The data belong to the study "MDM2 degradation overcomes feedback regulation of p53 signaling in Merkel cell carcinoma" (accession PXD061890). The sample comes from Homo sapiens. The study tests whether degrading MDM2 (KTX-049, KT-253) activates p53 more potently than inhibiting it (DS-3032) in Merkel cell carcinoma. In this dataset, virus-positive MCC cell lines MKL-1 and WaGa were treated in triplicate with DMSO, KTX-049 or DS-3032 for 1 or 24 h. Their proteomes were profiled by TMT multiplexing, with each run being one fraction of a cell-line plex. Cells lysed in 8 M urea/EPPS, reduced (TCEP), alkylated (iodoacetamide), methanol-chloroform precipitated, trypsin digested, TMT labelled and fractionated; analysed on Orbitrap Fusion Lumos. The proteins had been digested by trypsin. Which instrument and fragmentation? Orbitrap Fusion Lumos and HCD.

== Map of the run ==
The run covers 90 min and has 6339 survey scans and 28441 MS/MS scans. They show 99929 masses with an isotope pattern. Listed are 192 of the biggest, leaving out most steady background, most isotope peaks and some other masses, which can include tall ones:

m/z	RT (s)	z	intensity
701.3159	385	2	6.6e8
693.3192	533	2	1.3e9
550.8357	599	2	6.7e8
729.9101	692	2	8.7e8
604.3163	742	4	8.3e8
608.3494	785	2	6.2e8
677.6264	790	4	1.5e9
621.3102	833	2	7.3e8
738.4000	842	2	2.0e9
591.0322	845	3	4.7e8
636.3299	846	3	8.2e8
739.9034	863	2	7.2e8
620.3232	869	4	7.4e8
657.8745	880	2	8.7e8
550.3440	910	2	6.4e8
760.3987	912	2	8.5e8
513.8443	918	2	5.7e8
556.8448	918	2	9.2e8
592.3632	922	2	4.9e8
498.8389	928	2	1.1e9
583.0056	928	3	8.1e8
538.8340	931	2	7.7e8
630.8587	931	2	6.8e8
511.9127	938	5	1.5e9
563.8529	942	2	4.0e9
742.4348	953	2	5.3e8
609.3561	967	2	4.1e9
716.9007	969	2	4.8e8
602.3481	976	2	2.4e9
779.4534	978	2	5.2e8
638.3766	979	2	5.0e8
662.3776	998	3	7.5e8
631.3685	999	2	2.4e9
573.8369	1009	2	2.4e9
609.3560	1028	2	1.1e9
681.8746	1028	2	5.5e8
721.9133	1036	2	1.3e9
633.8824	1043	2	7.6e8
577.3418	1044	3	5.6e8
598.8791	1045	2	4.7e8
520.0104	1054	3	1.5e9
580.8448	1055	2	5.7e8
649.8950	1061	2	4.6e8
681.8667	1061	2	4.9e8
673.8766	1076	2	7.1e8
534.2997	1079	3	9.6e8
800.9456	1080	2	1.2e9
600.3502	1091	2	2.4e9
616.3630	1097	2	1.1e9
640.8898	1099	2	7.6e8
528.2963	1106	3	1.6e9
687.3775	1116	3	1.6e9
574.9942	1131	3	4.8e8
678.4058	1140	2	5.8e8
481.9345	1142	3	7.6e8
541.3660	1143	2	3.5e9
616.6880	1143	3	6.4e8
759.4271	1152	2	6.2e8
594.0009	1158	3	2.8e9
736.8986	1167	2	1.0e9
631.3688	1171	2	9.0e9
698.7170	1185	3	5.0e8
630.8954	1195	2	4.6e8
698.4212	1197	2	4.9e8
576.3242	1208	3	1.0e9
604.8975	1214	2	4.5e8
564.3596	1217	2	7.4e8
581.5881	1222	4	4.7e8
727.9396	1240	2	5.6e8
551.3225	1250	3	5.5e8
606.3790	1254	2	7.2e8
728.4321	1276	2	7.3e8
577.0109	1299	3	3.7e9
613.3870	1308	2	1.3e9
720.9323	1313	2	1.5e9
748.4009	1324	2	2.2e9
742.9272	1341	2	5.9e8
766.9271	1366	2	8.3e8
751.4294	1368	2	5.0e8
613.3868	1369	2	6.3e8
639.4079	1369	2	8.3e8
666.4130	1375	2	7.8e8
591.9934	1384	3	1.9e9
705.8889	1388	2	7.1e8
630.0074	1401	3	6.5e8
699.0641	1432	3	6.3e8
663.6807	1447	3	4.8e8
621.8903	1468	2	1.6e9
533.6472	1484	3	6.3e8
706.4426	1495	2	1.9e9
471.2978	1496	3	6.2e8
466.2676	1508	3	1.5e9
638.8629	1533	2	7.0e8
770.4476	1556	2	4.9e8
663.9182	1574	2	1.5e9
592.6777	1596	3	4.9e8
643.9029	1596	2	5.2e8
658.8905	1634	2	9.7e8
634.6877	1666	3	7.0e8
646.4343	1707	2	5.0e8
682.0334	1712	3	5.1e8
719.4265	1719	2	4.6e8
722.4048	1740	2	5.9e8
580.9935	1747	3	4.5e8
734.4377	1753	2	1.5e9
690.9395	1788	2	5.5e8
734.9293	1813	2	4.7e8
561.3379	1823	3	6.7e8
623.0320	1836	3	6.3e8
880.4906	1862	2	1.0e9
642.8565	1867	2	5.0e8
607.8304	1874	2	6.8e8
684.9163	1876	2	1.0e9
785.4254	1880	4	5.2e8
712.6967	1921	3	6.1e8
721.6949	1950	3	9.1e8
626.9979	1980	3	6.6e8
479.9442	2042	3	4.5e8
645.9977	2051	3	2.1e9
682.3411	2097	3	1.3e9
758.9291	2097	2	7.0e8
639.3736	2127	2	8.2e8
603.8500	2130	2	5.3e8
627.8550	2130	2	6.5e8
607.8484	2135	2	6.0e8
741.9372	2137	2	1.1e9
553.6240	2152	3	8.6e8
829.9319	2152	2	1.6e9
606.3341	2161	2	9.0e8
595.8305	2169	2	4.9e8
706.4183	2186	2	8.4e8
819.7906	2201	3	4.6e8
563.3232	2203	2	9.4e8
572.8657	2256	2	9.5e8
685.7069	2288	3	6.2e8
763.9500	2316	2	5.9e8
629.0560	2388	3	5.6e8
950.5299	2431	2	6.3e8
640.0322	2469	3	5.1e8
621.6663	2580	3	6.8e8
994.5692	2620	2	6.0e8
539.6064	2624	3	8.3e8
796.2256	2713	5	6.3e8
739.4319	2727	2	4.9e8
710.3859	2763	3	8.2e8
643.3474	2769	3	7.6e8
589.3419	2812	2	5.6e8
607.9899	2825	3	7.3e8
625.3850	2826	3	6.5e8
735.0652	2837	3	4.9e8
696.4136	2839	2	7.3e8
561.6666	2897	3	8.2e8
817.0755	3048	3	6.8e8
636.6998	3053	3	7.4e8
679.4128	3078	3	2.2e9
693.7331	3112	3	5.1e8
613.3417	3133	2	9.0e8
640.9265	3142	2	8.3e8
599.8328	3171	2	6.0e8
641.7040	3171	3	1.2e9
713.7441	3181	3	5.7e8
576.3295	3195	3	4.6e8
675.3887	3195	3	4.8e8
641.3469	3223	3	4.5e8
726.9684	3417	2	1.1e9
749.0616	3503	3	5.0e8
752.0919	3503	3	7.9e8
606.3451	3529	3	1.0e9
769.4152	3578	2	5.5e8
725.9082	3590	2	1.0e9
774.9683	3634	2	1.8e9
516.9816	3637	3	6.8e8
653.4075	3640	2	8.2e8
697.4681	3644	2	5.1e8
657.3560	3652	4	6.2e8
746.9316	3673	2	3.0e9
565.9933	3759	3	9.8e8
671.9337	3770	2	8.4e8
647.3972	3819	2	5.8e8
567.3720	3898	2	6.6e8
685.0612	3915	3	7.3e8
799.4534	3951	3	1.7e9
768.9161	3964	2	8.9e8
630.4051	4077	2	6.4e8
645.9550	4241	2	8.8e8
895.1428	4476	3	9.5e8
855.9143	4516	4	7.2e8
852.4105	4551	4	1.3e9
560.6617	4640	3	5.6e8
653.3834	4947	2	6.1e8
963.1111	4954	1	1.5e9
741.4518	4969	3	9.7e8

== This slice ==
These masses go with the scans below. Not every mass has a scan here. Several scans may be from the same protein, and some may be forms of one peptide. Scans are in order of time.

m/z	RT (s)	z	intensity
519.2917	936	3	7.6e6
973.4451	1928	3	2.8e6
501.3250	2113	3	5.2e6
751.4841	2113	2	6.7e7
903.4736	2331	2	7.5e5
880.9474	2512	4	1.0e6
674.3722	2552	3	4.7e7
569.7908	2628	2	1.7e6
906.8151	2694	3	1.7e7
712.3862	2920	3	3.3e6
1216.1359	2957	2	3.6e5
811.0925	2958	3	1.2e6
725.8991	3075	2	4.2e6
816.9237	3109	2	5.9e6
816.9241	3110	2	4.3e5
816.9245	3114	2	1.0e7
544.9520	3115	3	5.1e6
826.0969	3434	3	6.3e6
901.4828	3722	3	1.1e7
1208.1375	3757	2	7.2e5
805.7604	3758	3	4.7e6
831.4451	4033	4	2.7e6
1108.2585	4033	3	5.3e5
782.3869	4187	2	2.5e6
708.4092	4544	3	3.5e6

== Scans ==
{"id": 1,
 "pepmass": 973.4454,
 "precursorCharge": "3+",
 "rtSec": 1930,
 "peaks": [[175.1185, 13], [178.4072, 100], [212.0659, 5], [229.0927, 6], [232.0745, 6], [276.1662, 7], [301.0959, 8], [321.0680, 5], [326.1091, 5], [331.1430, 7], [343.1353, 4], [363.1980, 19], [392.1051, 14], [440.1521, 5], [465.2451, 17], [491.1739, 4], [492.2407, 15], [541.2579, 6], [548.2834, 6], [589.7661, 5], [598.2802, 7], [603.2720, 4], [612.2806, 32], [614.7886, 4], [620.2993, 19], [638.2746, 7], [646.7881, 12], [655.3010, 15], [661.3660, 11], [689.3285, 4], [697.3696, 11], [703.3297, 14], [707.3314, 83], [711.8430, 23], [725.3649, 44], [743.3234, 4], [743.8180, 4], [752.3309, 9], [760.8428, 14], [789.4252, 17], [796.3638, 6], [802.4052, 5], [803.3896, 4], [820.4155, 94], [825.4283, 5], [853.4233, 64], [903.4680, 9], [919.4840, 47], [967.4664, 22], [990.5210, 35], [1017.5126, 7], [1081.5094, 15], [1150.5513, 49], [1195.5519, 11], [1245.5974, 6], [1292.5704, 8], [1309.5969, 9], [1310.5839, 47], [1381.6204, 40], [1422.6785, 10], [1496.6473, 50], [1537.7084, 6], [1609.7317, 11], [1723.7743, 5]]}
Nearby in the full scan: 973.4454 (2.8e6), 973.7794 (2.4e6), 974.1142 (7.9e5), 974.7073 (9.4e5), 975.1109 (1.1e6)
Peak assignments: 175.1185 is y1, 229.0927 is internal-NN, 232.0745 is internal-AC[+57.0215], 276.1662 is y2, 321.0680 is internal-C[+57.0215]C[+57.0215], 331.1430 is internal-C[+57.0215]AV, 343.1353 is internal-NNN, 363.1980 is y3, 392.1051 is internal-AC[+57.0215]C[+57.0215], 465.2451 is b1, 491.1739 is internal-C[+57.0215]C[+57.0215]AV, 492.2407 is y4, 548.2834 is b2-CH4SO, 603.2720 is y5-NH3, 612.2806 is b2, 620.2993 is y5, 646.7881 is y11-H2O^2+, 661.3660 is b3-CH4SO, 697.3696 is a3, 707.3314 is y6, 725.3649 is b3, 789.4252 is b4-CH4SO, 796.3638 is y14-H2O^2+, 802.4052 is y7-H2O, 803.3896 is y7-NH3, 820.4155 is y7, 825.4283 is a4, 853.4233 is b4, 903.4680 is b5-CH4SO, 919.4840 is y8, 967.4664 is b5, 990.5210 is y9, 1017.5126 is b6-CH4SO, 1081.5094 is b6, 1150.5513 is y10, 1195.5519 is b7, 1245.5974 is b8-CH4SO, 1292.5704 is b8-NH3, 1309.5969 is b8, 1310.5839 is y11, 1381.6204 is y12, 1422.6785 is b9, 1496.6473 is y13, 1537.7084 is b10, 1609.7317 is y14, 1723.7743 is y15
Top hit: [+304.2071]-C[+57.0215]M[+15.9949]LQNNNNLDAC[+57.0215]C[+57.0215]AVLSQESTR (very high)

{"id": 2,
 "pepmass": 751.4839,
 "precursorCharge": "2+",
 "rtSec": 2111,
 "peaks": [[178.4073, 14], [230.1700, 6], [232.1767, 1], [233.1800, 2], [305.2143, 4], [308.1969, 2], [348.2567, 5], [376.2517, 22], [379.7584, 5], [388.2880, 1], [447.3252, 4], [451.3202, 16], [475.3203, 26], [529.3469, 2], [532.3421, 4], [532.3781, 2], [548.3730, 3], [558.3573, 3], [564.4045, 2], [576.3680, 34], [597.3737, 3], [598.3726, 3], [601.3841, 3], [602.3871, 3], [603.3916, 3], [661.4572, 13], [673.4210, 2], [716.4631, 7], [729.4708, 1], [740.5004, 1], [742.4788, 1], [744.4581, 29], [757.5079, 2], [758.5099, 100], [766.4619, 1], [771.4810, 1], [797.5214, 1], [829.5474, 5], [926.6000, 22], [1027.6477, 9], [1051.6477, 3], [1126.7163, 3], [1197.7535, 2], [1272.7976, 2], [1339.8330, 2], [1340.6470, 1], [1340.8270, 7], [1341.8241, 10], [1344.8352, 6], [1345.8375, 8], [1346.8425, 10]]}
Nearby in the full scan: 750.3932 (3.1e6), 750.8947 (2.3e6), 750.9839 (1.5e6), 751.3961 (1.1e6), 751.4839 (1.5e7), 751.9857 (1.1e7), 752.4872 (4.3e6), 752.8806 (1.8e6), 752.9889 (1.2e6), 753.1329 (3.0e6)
Peak assignments: 305.2143 is intact tag, 308.1969 is internal-PPI, 348.2567 is a1, 376.2517 is b1, 379.7584 is y4^2+, 447.3252 is a2, 451.3202 is y1, 475.3203 is b2, 548.3730 is a3, 558.3573 is b3-H2O, 564.4045 is y2, 576.3680 is b3, 661.4572 is y3, 673.4210 is b4, 716.4631 is a5, 740.5004 is y4-H2O, 742.4788 is p-H2O^2+, 744.4581 is b5, 758.5099 is y4, 829.5474 is y5, 926.6000 is y6, 1027.6477 is y7, 1051.6477 is b8, 1126.7163 is y8
Top hit: [+304.2071]-AVTPAPPIK[+304.2071] (very high)

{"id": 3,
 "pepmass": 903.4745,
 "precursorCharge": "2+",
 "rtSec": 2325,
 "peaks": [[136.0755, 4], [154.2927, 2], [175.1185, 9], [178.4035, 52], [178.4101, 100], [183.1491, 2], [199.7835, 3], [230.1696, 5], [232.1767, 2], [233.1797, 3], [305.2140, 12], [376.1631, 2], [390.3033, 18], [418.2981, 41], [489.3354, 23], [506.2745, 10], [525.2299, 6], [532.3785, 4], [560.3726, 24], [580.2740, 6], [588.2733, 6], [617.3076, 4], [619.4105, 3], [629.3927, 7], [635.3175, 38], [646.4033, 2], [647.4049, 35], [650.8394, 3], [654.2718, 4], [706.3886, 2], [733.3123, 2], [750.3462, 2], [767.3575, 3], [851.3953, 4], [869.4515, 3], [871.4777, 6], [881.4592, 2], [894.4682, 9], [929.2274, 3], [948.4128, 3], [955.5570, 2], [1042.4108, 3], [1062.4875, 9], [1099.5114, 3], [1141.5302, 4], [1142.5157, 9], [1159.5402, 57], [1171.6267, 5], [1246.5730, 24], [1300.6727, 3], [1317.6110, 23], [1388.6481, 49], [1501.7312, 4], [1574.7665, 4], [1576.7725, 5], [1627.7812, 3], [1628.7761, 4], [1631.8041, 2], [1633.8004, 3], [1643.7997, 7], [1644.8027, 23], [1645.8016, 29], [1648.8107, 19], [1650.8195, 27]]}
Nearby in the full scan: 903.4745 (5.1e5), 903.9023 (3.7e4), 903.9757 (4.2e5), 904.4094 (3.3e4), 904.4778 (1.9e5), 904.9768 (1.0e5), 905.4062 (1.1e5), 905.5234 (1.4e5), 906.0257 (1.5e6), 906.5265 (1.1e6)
Peak assignments: 175.1185 is y1, 305.2140 is intact tag, 376.1631 is y3-NH3, 390.3033 is a1, 418.2981 is b1, 489.3354 is b2, 506.2745 is y4, 525.2299 is internal-PPNTD, 532.3785 is a3, 560.3726 is b3, 580.2740 is y10^2+, 617.3076 is y5-H2O, 619.4105 is a4, 629.3927 is b4-H2O, 635.3175 is y5, 647.4049 is b4, 654.2718 is internal-PPNTDE, 733.3123 is y6-NH3, 750.3462 is y6, 851.3953 is y7, 894.4682 is p-H2O^2+, 948.4128 is y8-NH3, 955.5570 is b7, 1062.4875 is y9, 1141.5302 is y10-H2O, 1142.5157 is y10-NH3, 1159.5402 is y10, 1171.6267 is b9, 1246.5730 is y11, 1300.6727 is b10, 1317.6110 is y12, 1388.6481 is y13
Top hit: [+304.2071]-IAASPPNTDELMSR (very high)

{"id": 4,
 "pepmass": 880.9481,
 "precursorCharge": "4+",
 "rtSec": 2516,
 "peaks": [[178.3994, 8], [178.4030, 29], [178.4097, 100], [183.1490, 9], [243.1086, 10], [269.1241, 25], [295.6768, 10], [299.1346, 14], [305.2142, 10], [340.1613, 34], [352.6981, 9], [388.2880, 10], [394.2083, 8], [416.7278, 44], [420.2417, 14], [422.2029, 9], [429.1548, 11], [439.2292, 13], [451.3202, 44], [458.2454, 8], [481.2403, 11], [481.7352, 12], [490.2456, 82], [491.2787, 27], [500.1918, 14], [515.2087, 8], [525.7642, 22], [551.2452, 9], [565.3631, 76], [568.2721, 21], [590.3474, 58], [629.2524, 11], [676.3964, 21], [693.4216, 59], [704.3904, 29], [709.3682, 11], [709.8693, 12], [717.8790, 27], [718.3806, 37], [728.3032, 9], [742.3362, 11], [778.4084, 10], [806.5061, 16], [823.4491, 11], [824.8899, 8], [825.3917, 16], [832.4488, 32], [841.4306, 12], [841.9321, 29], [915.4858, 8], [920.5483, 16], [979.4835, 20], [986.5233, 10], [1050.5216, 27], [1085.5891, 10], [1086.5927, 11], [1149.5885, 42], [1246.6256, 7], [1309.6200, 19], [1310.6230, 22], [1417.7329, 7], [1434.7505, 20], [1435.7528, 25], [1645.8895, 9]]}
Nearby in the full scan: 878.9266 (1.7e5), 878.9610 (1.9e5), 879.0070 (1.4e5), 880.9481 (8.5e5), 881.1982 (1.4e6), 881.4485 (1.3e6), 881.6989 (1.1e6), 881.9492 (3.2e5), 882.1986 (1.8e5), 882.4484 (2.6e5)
Peak assignments: 243.1086 is internal-NQ, 269.1241 is internal-PGN, 299.1346 is internal-PSN, 305.2142 is intact tag, 340.1613 is internal-PGNA, 420.2417 is b1, 429.1548 is internal-C[+57.0215]PGN, 439.2292 is internal-PGNAV, 451.3202 is y1, 491.2787 is b2, 515.2087 is internal-PSNSE, 565.3631 is y2, 568.2721 is internal-PGNAVE, 590.3474 is b3, 629.2524 is internal-PSNSEN, 676.3964 is y3-NH3, 693.4216 is y3, 704.3904 is b4, 709.3682 is y10-NH3^2+, 709.8693 is y10-NH3^2+ 13C, 717.8790 is y10^2+, 718.3806 is y10^2+ 13C, 806.5061 is y4, 832.4488 is b5, 915.4858 is b6-CH4SO, 920.5483 is y5, 979.4835 is b6, 986.5233 is b7-CH4SO, 1050.5216 is b7, 1085.5891 is b8-CH4SO, 1086.5927 is b8-CH4SO 13C, 1149.5885 is b8, 1309.6200 is b9, 1310.6230 is b9 13C, 1417.7329 is y10-NH3, 1434.7505 is y10, 1435.7528 is y10 13C
Top hit: [+304.2071]-DAVNQM[+15.9949]AVC[+57.0215]PGNAVEPLPSNSENLQNK[+304.2071] (very high)

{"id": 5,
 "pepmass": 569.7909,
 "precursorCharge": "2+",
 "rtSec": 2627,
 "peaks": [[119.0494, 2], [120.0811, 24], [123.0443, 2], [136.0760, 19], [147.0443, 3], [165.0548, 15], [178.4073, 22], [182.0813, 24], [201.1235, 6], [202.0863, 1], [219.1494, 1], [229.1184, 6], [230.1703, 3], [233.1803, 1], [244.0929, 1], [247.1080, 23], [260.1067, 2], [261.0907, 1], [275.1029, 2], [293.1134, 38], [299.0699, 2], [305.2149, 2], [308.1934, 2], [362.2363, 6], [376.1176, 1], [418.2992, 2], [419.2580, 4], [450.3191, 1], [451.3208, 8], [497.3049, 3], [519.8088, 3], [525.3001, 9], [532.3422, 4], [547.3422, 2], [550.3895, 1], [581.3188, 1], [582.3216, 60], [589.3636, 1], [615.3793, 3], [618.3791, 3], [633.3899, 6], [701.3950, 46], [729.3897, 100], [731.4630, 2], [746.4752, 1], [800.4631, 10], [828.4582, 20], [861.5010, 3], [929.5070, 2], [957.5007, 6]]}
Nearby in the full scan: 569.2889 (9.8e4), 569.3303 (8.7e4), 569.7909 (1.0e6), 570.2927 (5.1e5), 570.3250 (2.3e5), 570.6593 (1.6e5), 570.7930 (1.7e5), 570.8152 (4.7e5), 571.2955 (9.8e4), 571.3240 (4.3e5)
Peak assignments: 120.0811 is imm(F), 136.0760 is imm(Y), 182.0813 is y1, 201.1235 is internal-VE-CO, 229.1184 is internal-VE, 293.1134 is y2-H2O, 305.2149 is intact tag, 362.2363 is b1, 497.3049 is a2, 525.3001 is b2, 582.3216 is b3, 701.3950 is a4, 729.3897 is b4, 800.4631 is a5, 828.4582 is b5, 929.5070 is a6, 957.5007 is b6
Top hit: [+304.2071]-GYGFVEY (very high)

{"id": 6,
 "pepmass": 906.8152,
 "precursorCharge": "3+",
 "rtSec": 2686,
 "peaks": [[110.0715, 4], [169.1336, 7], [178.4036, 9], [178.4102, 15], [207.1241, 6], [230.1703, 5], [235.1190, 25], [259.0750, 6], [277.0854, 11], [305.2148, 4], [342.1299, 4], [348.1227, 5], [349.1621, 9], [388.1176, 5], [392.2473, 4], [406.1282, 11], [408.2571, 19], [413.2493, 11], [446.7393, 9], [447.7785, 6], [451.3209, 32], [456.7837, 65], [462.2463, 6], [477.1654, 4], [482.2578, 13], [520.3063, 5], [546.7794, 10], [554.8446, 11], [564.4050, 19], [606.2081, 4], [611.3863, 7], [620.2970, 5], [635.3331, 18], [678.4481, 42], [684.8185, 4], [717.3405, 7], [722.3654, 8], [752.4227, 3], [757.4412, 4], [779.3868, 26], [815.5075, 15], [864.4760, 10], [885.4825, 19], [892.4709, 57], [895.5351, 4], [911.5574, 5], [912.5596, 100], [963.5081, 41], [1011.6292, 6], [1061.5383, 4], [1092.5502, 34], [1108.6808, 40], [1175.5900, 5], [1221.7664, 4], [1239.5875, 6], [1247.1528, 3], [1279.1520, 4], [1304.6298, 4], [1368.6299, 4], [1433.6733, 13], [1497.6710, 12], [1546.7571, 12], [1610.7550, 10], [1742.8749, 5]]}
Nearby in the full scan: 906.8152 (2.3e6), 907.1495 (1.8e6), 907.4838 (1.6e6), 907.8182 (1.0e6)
Peak assignments: 110.0715 is imm(H), 207.1241 is internal-PH-CO, 235.1190 is internal-PH, 259.0750 is internal-EM[+15.9949]-H2O, 277.0854 is internal-EM[+15.9949], 305.2148 is intact tag, 348.1227 is internal-AEM[+15.9949], 349.1621 is internal-PHN, 388.1176 is internal-EM[+15.9949]E-H2O, 392.2473 is b1, 406.1282 is internal-EM[+15.9949]E, 408.2571 is y4^2+, 451.3209 is y1, 456.7837 is y5^2+, 462.2463 is internal-PHNI, 477.1654 is internal-AEM[+15.9949]E, 520.3063 is b2, 554.8446 is y7^2+, 564.4050 is y2, 611.3863 is y8^2+, 635.3331 is b3, 678.4481 is y3, 722.3654 is b4, 779.3868 is b5, 815.5075 is y4, 864.4760 is a6, 885.4825 is p-CH4SO^3+, 892.4709 is b6, 895.5351 is y5-NH3, 912.5596 is y5, 963.5081 is b7, 1011.6292 is y6, 1092.5502 is b8, 1108.6808 is y7, 1175.5900 is b9-CH4SO, 1221.7664 is y8, 1239.5875 is b9, 1304.6298 is b10-CH4SO, 1368.6299 is b10, 1433.6733 is b11-CH4SO, 1497.6710 is b11, 1546.7571 is b12-CH4SO, 1610.7550 is b12, 1742.8749 is b14-CH4SO
Top hit: [+304.2071]-SQDSGIAEM[+15.9949]EELPVPHNIK[+304.2071] (very high)

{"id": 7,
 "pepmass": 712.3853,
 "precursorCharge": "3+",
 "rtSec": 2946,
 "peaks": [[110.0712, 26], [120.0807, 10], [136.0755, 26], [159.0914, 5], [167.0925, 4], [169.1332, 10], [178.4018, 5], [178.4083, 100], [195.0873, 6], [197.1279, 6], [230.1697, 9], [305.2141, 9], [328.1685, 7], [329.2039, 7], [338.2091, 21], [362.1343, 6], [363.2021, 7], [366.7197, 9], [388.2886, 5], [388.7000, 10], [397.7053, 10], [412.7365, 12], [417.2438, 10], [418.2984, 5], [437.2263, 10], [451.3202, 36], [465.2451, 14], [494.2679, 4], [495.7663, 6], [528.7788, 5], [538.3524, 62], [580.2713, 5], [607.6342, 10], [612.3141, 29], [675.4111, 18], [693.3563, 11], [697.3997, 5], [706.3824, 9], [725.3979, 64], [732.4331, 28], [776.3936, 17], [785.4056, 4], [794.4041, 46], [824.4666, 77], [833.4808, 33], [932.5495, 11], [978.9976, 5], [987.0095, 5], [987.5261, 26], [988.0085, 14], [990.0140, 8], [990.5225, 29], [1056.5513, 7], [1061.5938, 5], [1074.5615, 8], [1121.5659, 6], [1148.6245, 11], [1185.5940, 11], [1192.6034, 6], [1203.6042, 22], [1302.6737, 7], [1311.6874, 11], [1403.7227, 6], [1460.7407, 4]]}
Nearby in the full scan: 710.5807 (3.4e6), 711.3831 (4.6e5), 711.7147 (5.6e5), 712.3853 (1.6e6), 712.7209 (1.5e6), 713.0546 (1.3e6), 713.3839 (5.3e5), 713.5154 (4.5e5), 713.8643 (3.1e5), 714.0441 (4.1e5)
Peak assignments: 110.0712 is imm(H), 120.0807 is imm(F), 136.0755 is imm(Y), 167.0925 is internal-GH-CO, 195.0873 is internal-GH, 305.2141 is intact tag, 329.2039 is y3-H2O^2+, 338.2091 is y3^2+, 366.7197 is y4^2+, 417.2438 is y5^2+, 451.3202 is y1, 465.2451 is b1, 538.3524 is y2, 612.3141 is b2, 675.4111 is y3, 697.3997 is a3, 706.3824 is p-H2O^3+, 725.3979 is b3, 732.4331 is y4, 824.4666 is b4, 833.4808 is y5, 932.5495 is y6, 987.5261 is b5, 1056.5513 is b6-H2O, 1061.5938 is y7, 1074.5615 is b6, 1148.6245 is y8, 1185.5940 is b7-H2O, 1203.6042 is b7, 1302.6737 is b8, 1311.6874 is y9, 1403.7227 is b9, 1460.7407 is b10
Top hit: [+304.2071]-C[+57.0215]FLVYSEVTGHSK[+304.2071] (very high)

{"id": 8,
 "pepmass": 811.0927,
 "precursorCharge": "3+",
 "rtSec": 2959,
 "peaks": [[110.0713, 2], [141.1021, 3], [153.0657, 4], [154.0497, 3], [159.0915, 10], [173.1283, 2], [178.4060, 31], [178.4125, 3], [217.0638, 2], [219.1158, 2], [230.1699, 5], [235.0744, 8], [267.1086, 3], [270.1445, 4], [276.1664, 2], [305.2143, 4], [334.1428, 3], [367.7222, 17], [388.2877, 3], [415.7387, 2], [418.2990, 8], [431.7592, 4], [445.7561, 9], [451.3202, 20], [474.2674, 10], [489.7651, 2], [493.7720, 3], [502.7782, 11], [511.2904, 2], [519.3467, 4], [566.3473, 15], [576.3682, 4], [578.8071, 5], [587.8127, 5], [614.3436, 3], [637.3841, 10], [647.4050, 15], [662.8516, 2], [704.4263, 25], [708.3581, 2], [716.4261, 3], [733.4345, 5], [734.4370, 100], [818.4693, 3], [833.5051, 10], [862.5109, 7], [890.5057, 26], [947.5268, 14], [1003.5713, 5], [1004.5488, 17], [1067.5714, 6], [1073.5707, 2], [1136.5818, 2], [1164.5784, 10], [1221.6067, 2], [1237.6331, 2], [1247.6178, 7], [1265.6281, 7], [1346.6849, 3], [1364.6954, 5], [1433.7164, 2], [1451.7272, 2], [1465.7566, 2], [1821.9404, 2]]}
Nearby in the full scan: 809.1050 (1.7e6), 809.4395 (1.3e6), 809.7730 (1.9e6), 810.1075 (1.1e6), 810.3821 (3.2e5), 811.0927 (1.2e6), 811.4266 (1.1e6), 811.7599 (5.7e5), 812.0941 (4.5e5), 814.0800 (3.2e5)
Peak assignments: 159.0915 is imm(W), 217.0638 is internal-SM[+15.9949]-H2O, 235.0744 is internal-SM[+15.9949], 305.2143 is intact tag, 334.1428 is internal-VSM[+15.9949], 367.7222 is y4^2+, 418.2990 is b1, 451.3202 is y1, 519.3467 is b2, 566.3473 is y2, 576.3682 is b3, 637.3841 is y3, 647.4050 is b4, 704.4263 is b5, 716.4261 is y4-H2O, 734.4370 is y4, 833.5051 is y5, 862.5109 is a6, 890.5057 is b6, 947.5268 is b7, 1003.5713 is y7-CH4SO, 1004.5488 is b8, 1067.5714 is y7, 1136.5818 is a9, 1164.5784 is b9, 1237.6331 is a10, 1247.6178 is b10-H2O, 1265.6281 is b10, 1346.6849 is b11-H2O, 1364.6954 is b11, 1433.7164 is b12-H2O, 1451.7272 is b12
Top hit: [+304.2071]-LTGAGWGGC[+57.0215]TVSM[+15.9949]VPADK[+304.2071] (very high)

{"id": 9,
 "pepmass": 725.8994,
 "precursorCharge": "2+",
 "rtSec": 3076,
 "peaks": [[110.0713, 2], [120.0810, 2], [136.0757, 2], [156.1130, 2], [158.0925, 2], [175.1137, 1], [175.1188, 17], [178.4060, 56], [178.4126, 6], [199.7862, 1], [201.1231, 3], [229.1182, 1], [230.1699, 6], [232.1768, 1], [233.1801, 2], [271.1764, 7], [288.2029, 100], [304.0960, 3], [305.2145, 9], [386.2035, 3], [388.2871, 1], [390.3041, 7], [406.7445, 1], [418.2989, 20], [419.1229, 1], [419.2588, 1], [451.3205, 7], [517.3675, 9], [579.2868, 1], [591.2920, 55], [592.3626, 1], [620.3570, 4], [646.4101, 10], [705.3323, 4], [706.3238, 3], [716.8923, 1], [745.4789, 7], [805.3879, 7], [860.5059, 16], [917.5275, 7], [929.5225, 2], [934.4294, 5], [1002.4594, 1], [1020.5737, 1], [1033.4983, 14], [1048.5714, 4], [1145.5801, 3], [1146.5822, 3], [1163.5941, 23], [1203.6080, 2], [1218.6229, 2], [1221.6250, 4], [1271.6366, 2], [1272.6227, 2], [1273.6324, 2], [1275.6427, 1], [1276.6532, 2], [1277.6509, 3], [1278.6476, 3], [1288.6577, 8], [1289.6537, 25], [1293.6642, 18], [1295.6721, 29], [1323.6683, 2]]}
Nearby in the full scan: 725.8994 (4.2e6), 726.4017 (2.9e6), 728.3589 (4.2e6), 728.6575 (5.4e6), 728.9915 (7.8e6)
Peak assignments: 158.0925 is y1-NH3, 175.1188 is y1, 201.1231 is internal-VE-CO, 229.1182 is internal-VE, 271.1764 is y2-NH3, 288.2029 is y2, 304.0960 is internal-DGM, 305.2145 is intact tag, 386.2035 is y3-NH3, 390.3041 is a1, 418.2989 is b1, 419.1229 is internal-DGMD, 517.3675 is b2, 591.2920 is y5, 646.4101 is b3, 706.3238 is y6, 716.8923 is p-H2O^2+, 745.4789 is b4, 805.3879 is y7, 860.5059 is b5, 917.5275 is b6, 934.4294 is y8, 1020.5737 is a7, 1033.4983 is y9, 1048.5714 is b7, 1145.5801 is b8-H2O, 1146.5822 is b8-H2O 13C, 1163.5941 is b8
Top hit: [+304.2071]-IVEVDGMDLR (very high)

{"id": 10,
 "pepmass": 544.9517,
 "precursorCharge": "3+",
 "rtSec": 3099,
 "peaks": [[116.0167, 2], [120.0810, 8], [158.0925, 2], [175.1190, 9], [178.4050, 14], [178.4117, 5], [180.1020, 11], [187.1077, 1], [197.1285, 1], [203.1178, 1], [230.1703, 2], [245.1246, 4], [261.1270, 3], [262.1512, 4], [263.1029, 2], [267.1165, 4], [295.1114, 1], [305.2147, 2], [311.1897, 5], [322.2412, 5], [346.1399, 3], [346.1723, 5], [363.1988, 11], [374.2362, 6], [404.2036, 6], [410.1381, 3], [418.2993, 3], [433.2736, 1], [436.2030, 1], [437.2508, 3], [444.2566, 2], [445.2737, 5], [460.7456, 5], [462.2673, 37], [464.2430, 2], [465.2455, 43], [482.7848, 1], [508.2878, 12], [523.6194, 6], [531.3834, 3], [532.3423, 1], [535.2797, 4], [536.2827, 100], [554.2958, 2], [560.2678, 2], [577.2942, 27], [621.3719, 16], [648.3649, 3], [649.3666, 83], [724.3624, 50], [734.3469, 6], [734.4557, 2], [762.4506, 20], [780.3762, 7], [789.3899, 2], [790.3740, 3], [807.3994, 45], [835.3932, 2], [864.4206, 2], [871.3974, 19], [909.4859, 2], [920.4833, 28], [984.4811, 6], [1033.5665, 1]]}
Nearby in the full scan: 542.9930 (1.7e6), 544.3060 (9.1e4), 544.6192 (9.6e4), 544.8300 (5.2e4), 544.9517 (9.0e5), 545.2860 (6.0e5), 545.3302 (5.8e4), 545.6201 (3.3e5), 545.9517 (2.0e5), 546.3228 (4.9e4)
Peak assignments: 120.0810 is imm(F), 158.0925 is y1-NH3, 175.1190 is y1, 245.1246 is y2-NH3, 261.1270 is internal-IM[+15.9949], 262.1512 is y2, 263.1029 is internal-FD, 267.1165 is internal-M[+15.9949]F-CO, 295.1114 is internal-M[+15.9949]F, 305.2147 is intact tag, 346.1723 is y3-NH3, 363.1988 is y3, 404.2036 is y7-CH4SO^2+, 410.1381 is internal-M[+15.9949]FD, 436.2030 is y7^2+, 437.2508 is a1, 444.2566 is y4-H2O, 462.2673 is y4, 465.2455 is b1, 508.2878 is a2, 523.6194 is p-CH4SO^3+, 536.2827 is b2, 560.2678 is y5-NH3, 577.2942 is y5, 621.3719 is a3, 649.3666 is b3, 724.3624 is y6, 734.4557 is a4, 762.4506 is b4, 807.3994 is y7-CH4SO, 871.3974 is y7, 909.4859 is b5, 920.4833 is y8-CH4SO, 984.4811 is y8, 1033.5665 is y9-CH4SO
Top hit: [+304.2071]-C[+57.0215]AIIM[+15.9949]FDVTSR (very high)

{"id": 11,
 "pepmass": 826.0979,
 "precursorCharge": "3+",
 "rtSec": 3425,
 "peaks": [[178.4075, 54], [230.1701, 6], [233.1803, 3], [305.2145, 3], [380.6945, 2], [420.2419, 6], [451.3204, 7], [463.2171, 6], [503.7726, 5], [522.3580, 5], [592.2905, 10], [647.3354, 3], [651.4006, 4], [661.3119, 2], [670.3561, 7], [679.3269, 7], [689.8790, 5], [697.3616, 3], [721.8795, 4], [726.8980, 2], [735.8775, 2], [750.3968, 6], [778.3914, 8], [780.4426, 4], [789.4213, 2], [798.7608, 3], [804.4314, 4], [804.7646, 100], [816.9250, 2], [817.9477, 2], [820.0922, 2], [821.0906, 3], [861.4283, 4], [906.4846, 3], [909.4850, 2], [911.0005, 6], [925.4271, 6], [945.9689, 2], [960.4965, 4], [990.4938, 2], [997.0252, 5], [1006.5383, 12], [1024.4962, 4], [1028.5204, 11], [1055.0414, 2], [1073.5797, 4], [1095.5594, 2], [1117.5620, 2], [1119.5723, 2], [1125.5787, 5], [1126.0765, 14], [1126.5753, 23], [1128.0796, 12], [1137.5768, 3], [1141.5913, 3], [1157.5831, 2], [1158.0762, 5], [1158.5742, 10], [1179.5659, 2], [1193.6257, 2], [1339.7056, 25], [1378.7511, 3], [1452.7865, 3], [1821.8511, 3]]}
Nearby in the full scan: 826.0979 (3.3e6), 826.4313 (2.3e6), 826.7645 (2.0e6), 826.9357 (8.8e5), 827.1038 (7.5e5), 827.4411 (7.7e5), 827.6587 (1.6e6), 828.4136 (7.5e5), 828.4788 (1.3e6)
Peak assignments: no assignments
Top hit: no peptide assigned

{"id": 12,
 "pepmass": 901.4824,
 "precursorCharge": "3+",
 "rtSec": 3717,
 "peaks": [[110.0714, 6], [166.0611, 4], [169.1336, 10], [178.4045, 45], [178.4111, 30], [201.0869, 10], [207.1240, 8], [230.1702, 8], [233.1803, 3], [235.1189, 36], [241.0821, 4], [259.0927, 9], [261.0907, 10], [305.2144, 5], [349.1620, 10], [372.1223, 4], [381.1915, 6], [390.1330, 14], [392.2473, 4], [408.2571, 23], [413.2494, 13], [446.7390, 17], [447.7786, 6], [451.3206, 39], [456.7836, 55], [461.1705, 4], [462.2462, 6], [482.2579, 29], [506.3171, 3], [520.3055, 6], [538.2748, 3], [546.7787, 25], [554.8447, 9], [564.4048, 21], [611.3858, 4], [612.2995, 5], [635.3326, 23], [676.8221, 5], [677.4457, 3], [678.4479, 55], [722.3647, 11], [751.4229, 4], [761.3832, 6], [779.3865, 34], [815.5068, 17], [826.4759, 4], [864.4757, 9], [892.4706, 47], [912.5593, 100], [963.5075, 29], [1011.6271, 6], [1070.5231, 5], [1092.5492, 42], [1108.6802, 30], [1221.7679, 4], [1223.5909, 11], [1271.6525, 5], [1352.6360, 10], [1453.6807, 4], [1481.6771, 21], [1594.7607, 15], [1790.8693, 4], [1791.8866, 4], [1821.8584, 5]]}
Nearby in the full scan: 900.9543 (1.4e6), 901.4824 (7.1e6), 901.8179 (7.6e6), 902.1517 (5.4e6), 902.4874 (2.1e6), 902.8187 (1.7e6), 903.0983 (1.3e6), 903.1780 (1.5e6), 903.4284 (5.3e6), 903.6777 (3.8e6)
Compared with scan 6, this peptide measures about 16.00 Da lighter. The peaks in common include that scan's y4^2+, y5, y5^2+, y6, y7, y7^2+, y8 and y8^2+. Moved by the same mass: that scan's b9 to 1223.5909, b10 to 1352.6360, b11 to 1481.6771, b12 to 1594.7607.
Peak assignments: 110.0714 is imm(H), 201.0869 is internal-AE, 207.1240 is internal-PH-CO, 235.1189 is internal-PH, 241.0821 is internal-EE-H2O, 259.0927 is internal-EE, 261.0907 is internal-EM, 305.2144 is intact tag, 349.1620 is internal-PHN, 372.1223 is internal-EME-H2O, 390.1330 is internal-EME, 392.2473 is b1, 408.2571 is y4^2+, 451.3206 is y1, 456.7836 is y5^2+, 461.1705 is internal-AEME, 462.2462 is internal-PHNI, 506.3171 is y6^2+, 520.3055 is b2, 554.8447 is y7^2+, 564.4048 is y2, 611.3858 is y8^2+, 635.3326 is b3, 678.4479 is y3, 722.3647 is b4, 761.3832 is b5-H2O, 779.3865 is b5, 815.5068 is y4, 864.4757 is a6, 892.4706 is b6, 912.5593 is y5, 963.5075 is b7, 1011.6271 is y6, 1092.5492 is b8, 1108.6802 is y7, 1221.7679 is y8, 1223.5909 is b9, 1352.6360 is b10, 1453.6807 is a11, 1481.6771 is b11, 1594.7607 is b12, 1790.8693 is b14, 1791.8866 is b14 13C
Top hit: [+304.2071]-SQDSGIAEMEELPVPHNIK[+304.2071] (very high)

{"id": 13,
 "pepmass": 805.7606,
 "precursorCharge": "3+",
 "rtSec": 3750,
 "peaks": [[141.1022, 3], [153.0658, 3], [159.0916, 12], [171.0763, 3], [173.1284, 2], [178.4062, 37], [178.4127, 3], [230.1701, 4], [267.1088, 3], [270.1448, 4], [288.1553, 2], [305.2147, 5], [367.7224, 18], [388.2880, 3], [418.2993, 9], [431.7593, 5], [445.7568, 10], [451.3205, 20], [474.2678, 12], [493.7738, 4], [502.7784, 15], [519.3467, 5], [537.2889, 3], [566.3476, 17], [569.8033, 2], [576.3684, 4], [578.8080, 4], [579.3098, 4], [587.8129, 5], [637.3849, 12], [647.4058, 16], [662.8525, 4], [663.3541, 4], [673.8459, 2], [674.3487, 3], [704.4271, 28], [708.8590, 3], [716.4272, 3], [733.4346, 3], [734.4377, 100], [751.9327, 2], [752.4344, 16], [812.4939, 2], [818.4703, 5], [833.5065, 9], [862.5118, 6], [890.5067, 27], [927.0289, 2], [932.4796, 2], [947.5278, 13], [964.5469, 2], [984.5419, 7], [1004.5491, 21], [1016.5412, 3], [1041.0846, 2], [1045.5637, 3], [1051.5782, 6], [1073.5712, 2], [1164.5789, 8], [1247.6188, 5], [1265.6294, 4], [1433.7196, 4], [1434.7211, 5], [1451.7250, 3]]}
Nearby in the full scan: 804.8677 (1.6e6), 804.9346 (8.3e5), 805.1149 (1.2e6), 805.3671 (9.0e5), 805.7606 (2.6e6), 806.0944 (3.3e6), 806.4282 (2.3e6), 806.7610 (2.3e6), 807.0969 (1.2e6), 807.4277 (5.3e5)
Against scan 8, this peptide measures about 16.00 Da lighter. Recurring here: that scan's b10, b12, y1, y2, y3, y4, y4^2+ and y5. Moved by the same mass: scan 8's y7 to 1051.5782.
Peak assignments: 159.0916 is imm(W), 270.1448 is internal-TVS-H2O, 288.1553 is internal-TVS, 305.2147 is intact tag, 367.7224 is y4^2+, 418.2993 is b1, 451.3205 is y1, 474.2678 is y6-NH3^2+, 519.3467 is b2, 566.3476 is y2, 576.3684 is b3, 637.3849 is y3, 647.4058 is b4, 704.4271 is b5, 716.4272 is y4-H2O, 734.4377 is y4, 833.5065 is y5, 862.5118 is a6, 890.5067 is b6, 947.5278 is b7, 964.5469 is y6, 1004.5491 is b8, 1051.5782 is y7, 1164.5789 is b9, 1247.6188 is b10-H2O, 1265.6294 is b10, 1433.7196 is b12-H2O, 1434.7211 is b12-H2O 13C, 1451.7250 is b12
Top hit: [+304.2071]-LTGAGWGGC[+57.0215]TVSMVPADK[+304.2071] (very high)

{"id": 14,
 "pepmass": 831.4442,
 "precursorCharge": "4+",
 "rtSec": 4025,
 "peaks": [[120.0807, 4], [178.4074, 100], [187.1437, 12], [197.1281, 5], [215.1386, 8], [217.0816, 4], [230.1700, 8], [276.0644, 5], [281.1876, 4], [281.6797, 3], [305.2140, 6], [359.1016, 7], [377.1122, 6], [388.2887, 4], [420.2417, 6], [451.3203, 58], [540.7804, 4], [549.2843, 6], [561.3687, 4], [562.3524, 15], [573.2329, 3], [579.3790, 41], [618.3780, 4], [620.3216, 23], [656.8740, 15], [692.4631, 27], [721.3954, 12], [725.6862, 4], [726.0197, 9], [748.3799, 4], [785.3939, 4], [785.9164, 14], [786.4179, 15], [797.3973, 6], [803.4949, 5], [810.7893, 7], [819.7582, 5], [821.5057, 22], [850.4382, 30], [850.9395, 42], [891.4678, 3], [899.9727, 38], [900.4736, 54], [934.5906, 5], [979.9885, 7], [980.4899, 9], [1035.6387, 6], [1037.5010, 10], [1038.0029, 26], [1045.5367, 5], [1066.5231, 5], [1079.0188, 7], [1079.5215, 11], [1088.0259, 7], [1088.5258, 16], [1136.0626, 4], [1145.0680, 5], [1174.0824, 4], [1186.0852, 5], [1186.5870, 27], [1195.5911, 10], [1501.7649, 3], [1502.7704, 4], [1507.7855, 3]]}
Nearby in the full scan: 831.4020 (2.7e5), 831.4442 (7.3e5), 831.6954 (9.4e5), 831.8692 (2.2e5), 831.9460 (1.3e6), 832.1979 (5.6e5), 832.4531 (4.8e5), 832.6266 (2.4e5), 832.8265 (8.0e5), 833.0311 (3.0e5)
Peak assignments: 187.1437 is internal-TL-CO, 197.1281 is internal-TL-H2O, 215.1386 is internal-TL, 217.0816 is internal-DT, 276.0644 is internal-C[+57.0215]D, 281.6797 is y2-NH3^2+, 305.2140 is intact tag, 359.1016 is internal-C[+57.0215]DT-H2O, 377.1122 is internal-C[+57.0215]DT, 420.2417 is b1, 451.3203 is y1, 549.2843 is b2, 561.3687 is y2-H2O, 562.3524 is y2-NH3, 579.3790 is y2, 620.3216 is b3, 656.8740 is b6^2+, 692.4631 is y3, 721.3954 is b7^2+, 785.9164 is b8^2+, 786.4179 is b8^2+ 13C, 803.4949 is y4-H2O, 821.5057 is y4, 850.4382 is b9^2+, 850.9395 is b9^2+ 13C, 899.9727 is b10^2+, 900.4736 is b10^2+ 13C, 934.5906 is y5, 979.9885 is b11^2+, 980.4899 is b11^2+ 13C, 1035.6387 is y6, 1037.5010 is b12^2+, 1079.0188 is b13-H2O^2+, 1079.5215 is b13-NH3^2+, 1088.0259 is b13^2+, 1088.5258 is b13^2+ 13C, 1136.0626 is b14-NH3^2+, 1186.0852 is b15-H2O^2+, 1186.5870 is b15-NH3^2+
Top hit: [+304.2071]-DEAPYK[+304.2071]EEEVC[+57.0215]DTLTIELQK[+304.2071] (very high)

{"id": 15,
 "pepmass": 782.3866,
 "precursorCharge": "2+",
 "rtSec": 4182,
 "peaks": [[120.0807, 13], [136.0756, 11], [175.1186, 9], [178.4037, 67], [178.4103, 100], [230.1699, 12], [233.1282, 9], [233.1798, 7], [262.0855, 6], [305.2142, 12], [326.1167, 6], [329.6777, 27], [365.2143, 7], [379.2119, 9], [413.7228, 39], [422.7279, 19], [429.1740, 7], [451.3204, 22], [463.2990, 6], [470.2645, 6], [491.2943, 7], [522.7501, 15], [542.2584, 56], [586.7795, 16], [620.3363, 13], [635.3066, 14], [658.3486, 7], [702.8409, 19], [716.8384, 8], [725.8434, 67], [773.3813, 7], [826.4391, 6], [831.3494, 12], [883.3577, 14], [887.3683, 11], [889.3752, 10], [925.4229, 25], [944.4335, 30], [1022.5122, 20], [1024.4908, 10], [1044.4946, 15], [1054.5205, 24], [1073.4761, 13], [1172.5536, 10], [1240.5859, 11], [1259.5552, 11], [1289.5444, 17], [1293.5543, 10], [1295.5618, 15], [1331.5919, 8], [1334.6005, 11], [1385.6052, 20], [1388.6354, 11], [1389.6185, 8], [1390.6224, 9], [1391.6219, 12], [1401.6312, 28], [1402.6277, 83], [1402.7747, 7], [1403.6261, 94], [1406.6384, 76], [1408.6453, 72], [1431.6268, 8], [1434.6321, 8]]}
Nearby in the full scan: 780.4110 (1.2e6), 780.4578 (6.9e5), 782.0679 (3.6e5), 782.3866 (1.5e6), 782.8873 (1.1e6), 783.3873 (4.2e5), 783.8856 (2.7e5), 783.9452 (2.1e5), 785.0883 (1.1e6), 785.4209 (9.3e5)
Peak assignments: 136.0756 is imm(Y), 305.2142 is intact tag, 463.2990 is a1, 491.2943 is b1, 620.3363 is b2, 773.3813 is p-H2O^2+, 831.3494 is y7, 944.4335 is y8, 1044.4946 is b6, 1073.4761 is y9, 1172.5536 is b7
Top hit: [+304.2071]-WELSSDQPYL with a sodium ion in place of a proton (+21.982 Da) (unlocalised) (low)

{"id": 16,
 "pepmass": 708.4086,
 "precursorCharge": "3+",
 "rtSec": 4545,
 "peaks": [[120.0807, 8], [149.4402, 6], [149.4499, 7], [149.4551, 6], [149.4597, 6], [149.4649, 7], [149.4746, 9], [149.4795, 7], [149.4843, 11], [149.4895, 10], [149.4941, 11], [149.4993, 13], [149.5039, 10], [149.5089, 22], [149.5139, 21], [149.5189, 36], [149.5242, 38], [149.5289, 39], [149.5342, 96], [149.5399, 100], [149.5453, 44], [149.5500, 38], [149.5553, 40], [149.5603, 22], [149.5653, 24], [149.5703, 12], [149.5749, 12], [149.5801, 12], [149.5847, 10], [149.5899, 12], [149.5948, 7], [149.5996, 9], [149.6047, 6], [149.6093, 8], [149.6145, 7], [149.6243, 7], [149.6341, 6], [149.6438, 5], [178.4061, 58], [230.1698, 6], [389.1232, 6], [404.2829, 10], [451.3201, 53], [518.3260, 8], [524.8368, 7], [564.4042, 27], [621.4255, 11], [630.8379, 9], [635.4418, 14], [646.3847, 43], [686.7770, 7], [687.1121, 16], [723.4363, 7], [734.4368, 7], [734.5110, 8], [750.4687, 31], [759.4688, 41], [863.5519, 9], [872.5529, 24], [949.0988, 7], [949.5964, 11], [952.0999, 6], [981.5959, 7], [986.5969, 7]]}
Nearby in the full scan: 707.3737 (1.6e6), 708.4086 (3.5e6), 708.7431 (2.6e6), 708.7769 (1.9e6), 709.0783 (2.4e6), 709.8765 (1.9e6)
Peak assignments: 389.1232 is internal-NNC[+57.0215], 404.2829 is b1, 451.3201 is y1, 518.3260 is b2, 564.4042 is y2, 635.4418 is y3, 646.3847 is b3, 750.4687 is y4, 759.4688 is b4, 863.5519 is y5, 872.5529 is b5, 986.5969 is b6
Top hit: [+304.2071]-VNQIINNC[+57.0215]IDALK[+304.2071] (very high)

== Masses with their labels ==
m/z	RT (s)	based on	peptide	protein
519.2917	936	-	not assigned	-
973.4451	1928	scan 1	[+304.2071]-C[+57.0215]M[+15.9949]LQNNNNLDAC[+57.0215]C[+57.0215]AVLSQESTR	TAB2
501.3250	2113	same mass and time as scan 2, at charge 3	[+304.2071]-AVTPAPPIK[+304.2071]	NDUFA7
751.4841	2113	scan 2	[+304.2071]-AVTPAPPIK[+304.2071]	NDUFA7
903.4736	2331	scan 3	[+304.2071]-IAASPPNTDELMSR	TAB2
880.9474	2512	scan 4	[+304.2071]-DAVNQM[+15.9949]AVC[+57.0215]PGNAVEPLPSNSENLQNK[+304.2071]	MPDZ
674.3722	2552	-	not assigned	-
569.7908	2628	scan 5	[+304.2071]-GYGFVEY	RAVER2
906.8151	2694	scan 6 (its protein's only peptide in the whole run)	[+304.2071]-SQDSGIAEM[+15.9949]EELPVPHNIK[+304.2071]	PHYHIPL (rests on one peptide)
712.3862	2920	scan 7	[+304.2071]-C[+57.0215]FLVYSEVTGHSK[+304.2071]	RAVER2
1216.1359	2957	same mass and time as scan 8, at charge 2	[+304.2071]-LTGAGWGGC[+57.0215]TVSM[+15.9949]VPADK[+304.2071]	GALK2
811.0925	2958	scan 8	[+304.2071]-LTGAGWGGC[+57.0215]TVSM[+15.9949]VPADK[+304.2071]	GALK2
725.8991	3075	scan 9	[+304.2071]-IVEVDGMDLR	MPDZ
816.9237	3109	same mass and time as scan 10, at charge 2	[+304.2071]-C[+57.0215]AIIM[+15.9949]FDVTSR	RAN
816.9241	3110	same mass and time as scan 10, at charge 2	[+304.2071]-C[+57.0215]AIIM[+15.9949]FDVTSR	RAN
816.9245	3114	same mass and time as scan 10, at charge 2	[+304.2071]-C[+57.0215]AIIM[+15.9949]FDVTSR	RAN
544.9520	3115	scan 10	[+304.2071]-C[+57.0215]AIIM[+15.9949]FDVTSR	RAN
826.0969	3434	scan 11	not assigned	-
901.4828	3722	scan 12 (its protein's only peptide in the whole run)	[+304.2071]-SQDSGIAEMEELPVPHNIK[+304.2071]	PHYHIPL (rests on one peptide)
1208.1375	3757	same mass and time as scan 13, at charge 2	[+304.2071]-LTGAGWGGC[+57.0215]TVSMVPADK[+304.2071]	GALK2
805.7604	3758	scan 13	[+304.2071]-LTGAGWGGC[+57.0215]TVSMVPADK[+304.2071]	GALK2
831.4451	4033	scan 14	[+304.2071]-DEAPYK[+304.2071]EEEVC[+57.0215]DTLTIELQK[+304.2071]	MPDZ
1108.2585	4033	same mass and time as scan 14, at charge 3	[+304.2071]-DEAPYK[+304.2071]EEEVC[+57.0215]DTLTIELQK[+304.2071]	MPDZ
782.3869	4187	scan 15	[+304.2071]-WELSSDQPYL plus a sodium ion in place of a proton (+21.982 Da), site not determined (only a guess)	NDUFA7, if the peptide is right
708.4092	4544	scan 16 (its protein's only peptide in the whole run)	[+304.2071]-VNQIINNC[+57.0215]IDALK[+304.2071]	ELFN1 (or a close relative) (rests on one peptide)

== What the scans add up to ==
- Scans 1 and 3: 2 peptides of TGF-beta-activated kinase 1 and MAP3K7-binding protein 2 (TAB2, Q9NYJ8). These scans cover residues 31-52 and 369-382 of its 693 residues.
- Scans 4, 9 and 14: 3 peptides of Multiple PDZ domain protein (MPDZ, O75970). These scans cover residues 1208-1217, 1434-1460 and 1711-1730 of its 2070 residues.
- Scans 5 and 7: 2 peptides of Ribonucleoprotein PTB-binding 2 (RAVER2, Q9HCJ3). These scans cover residues 171-190 of its 691 residues.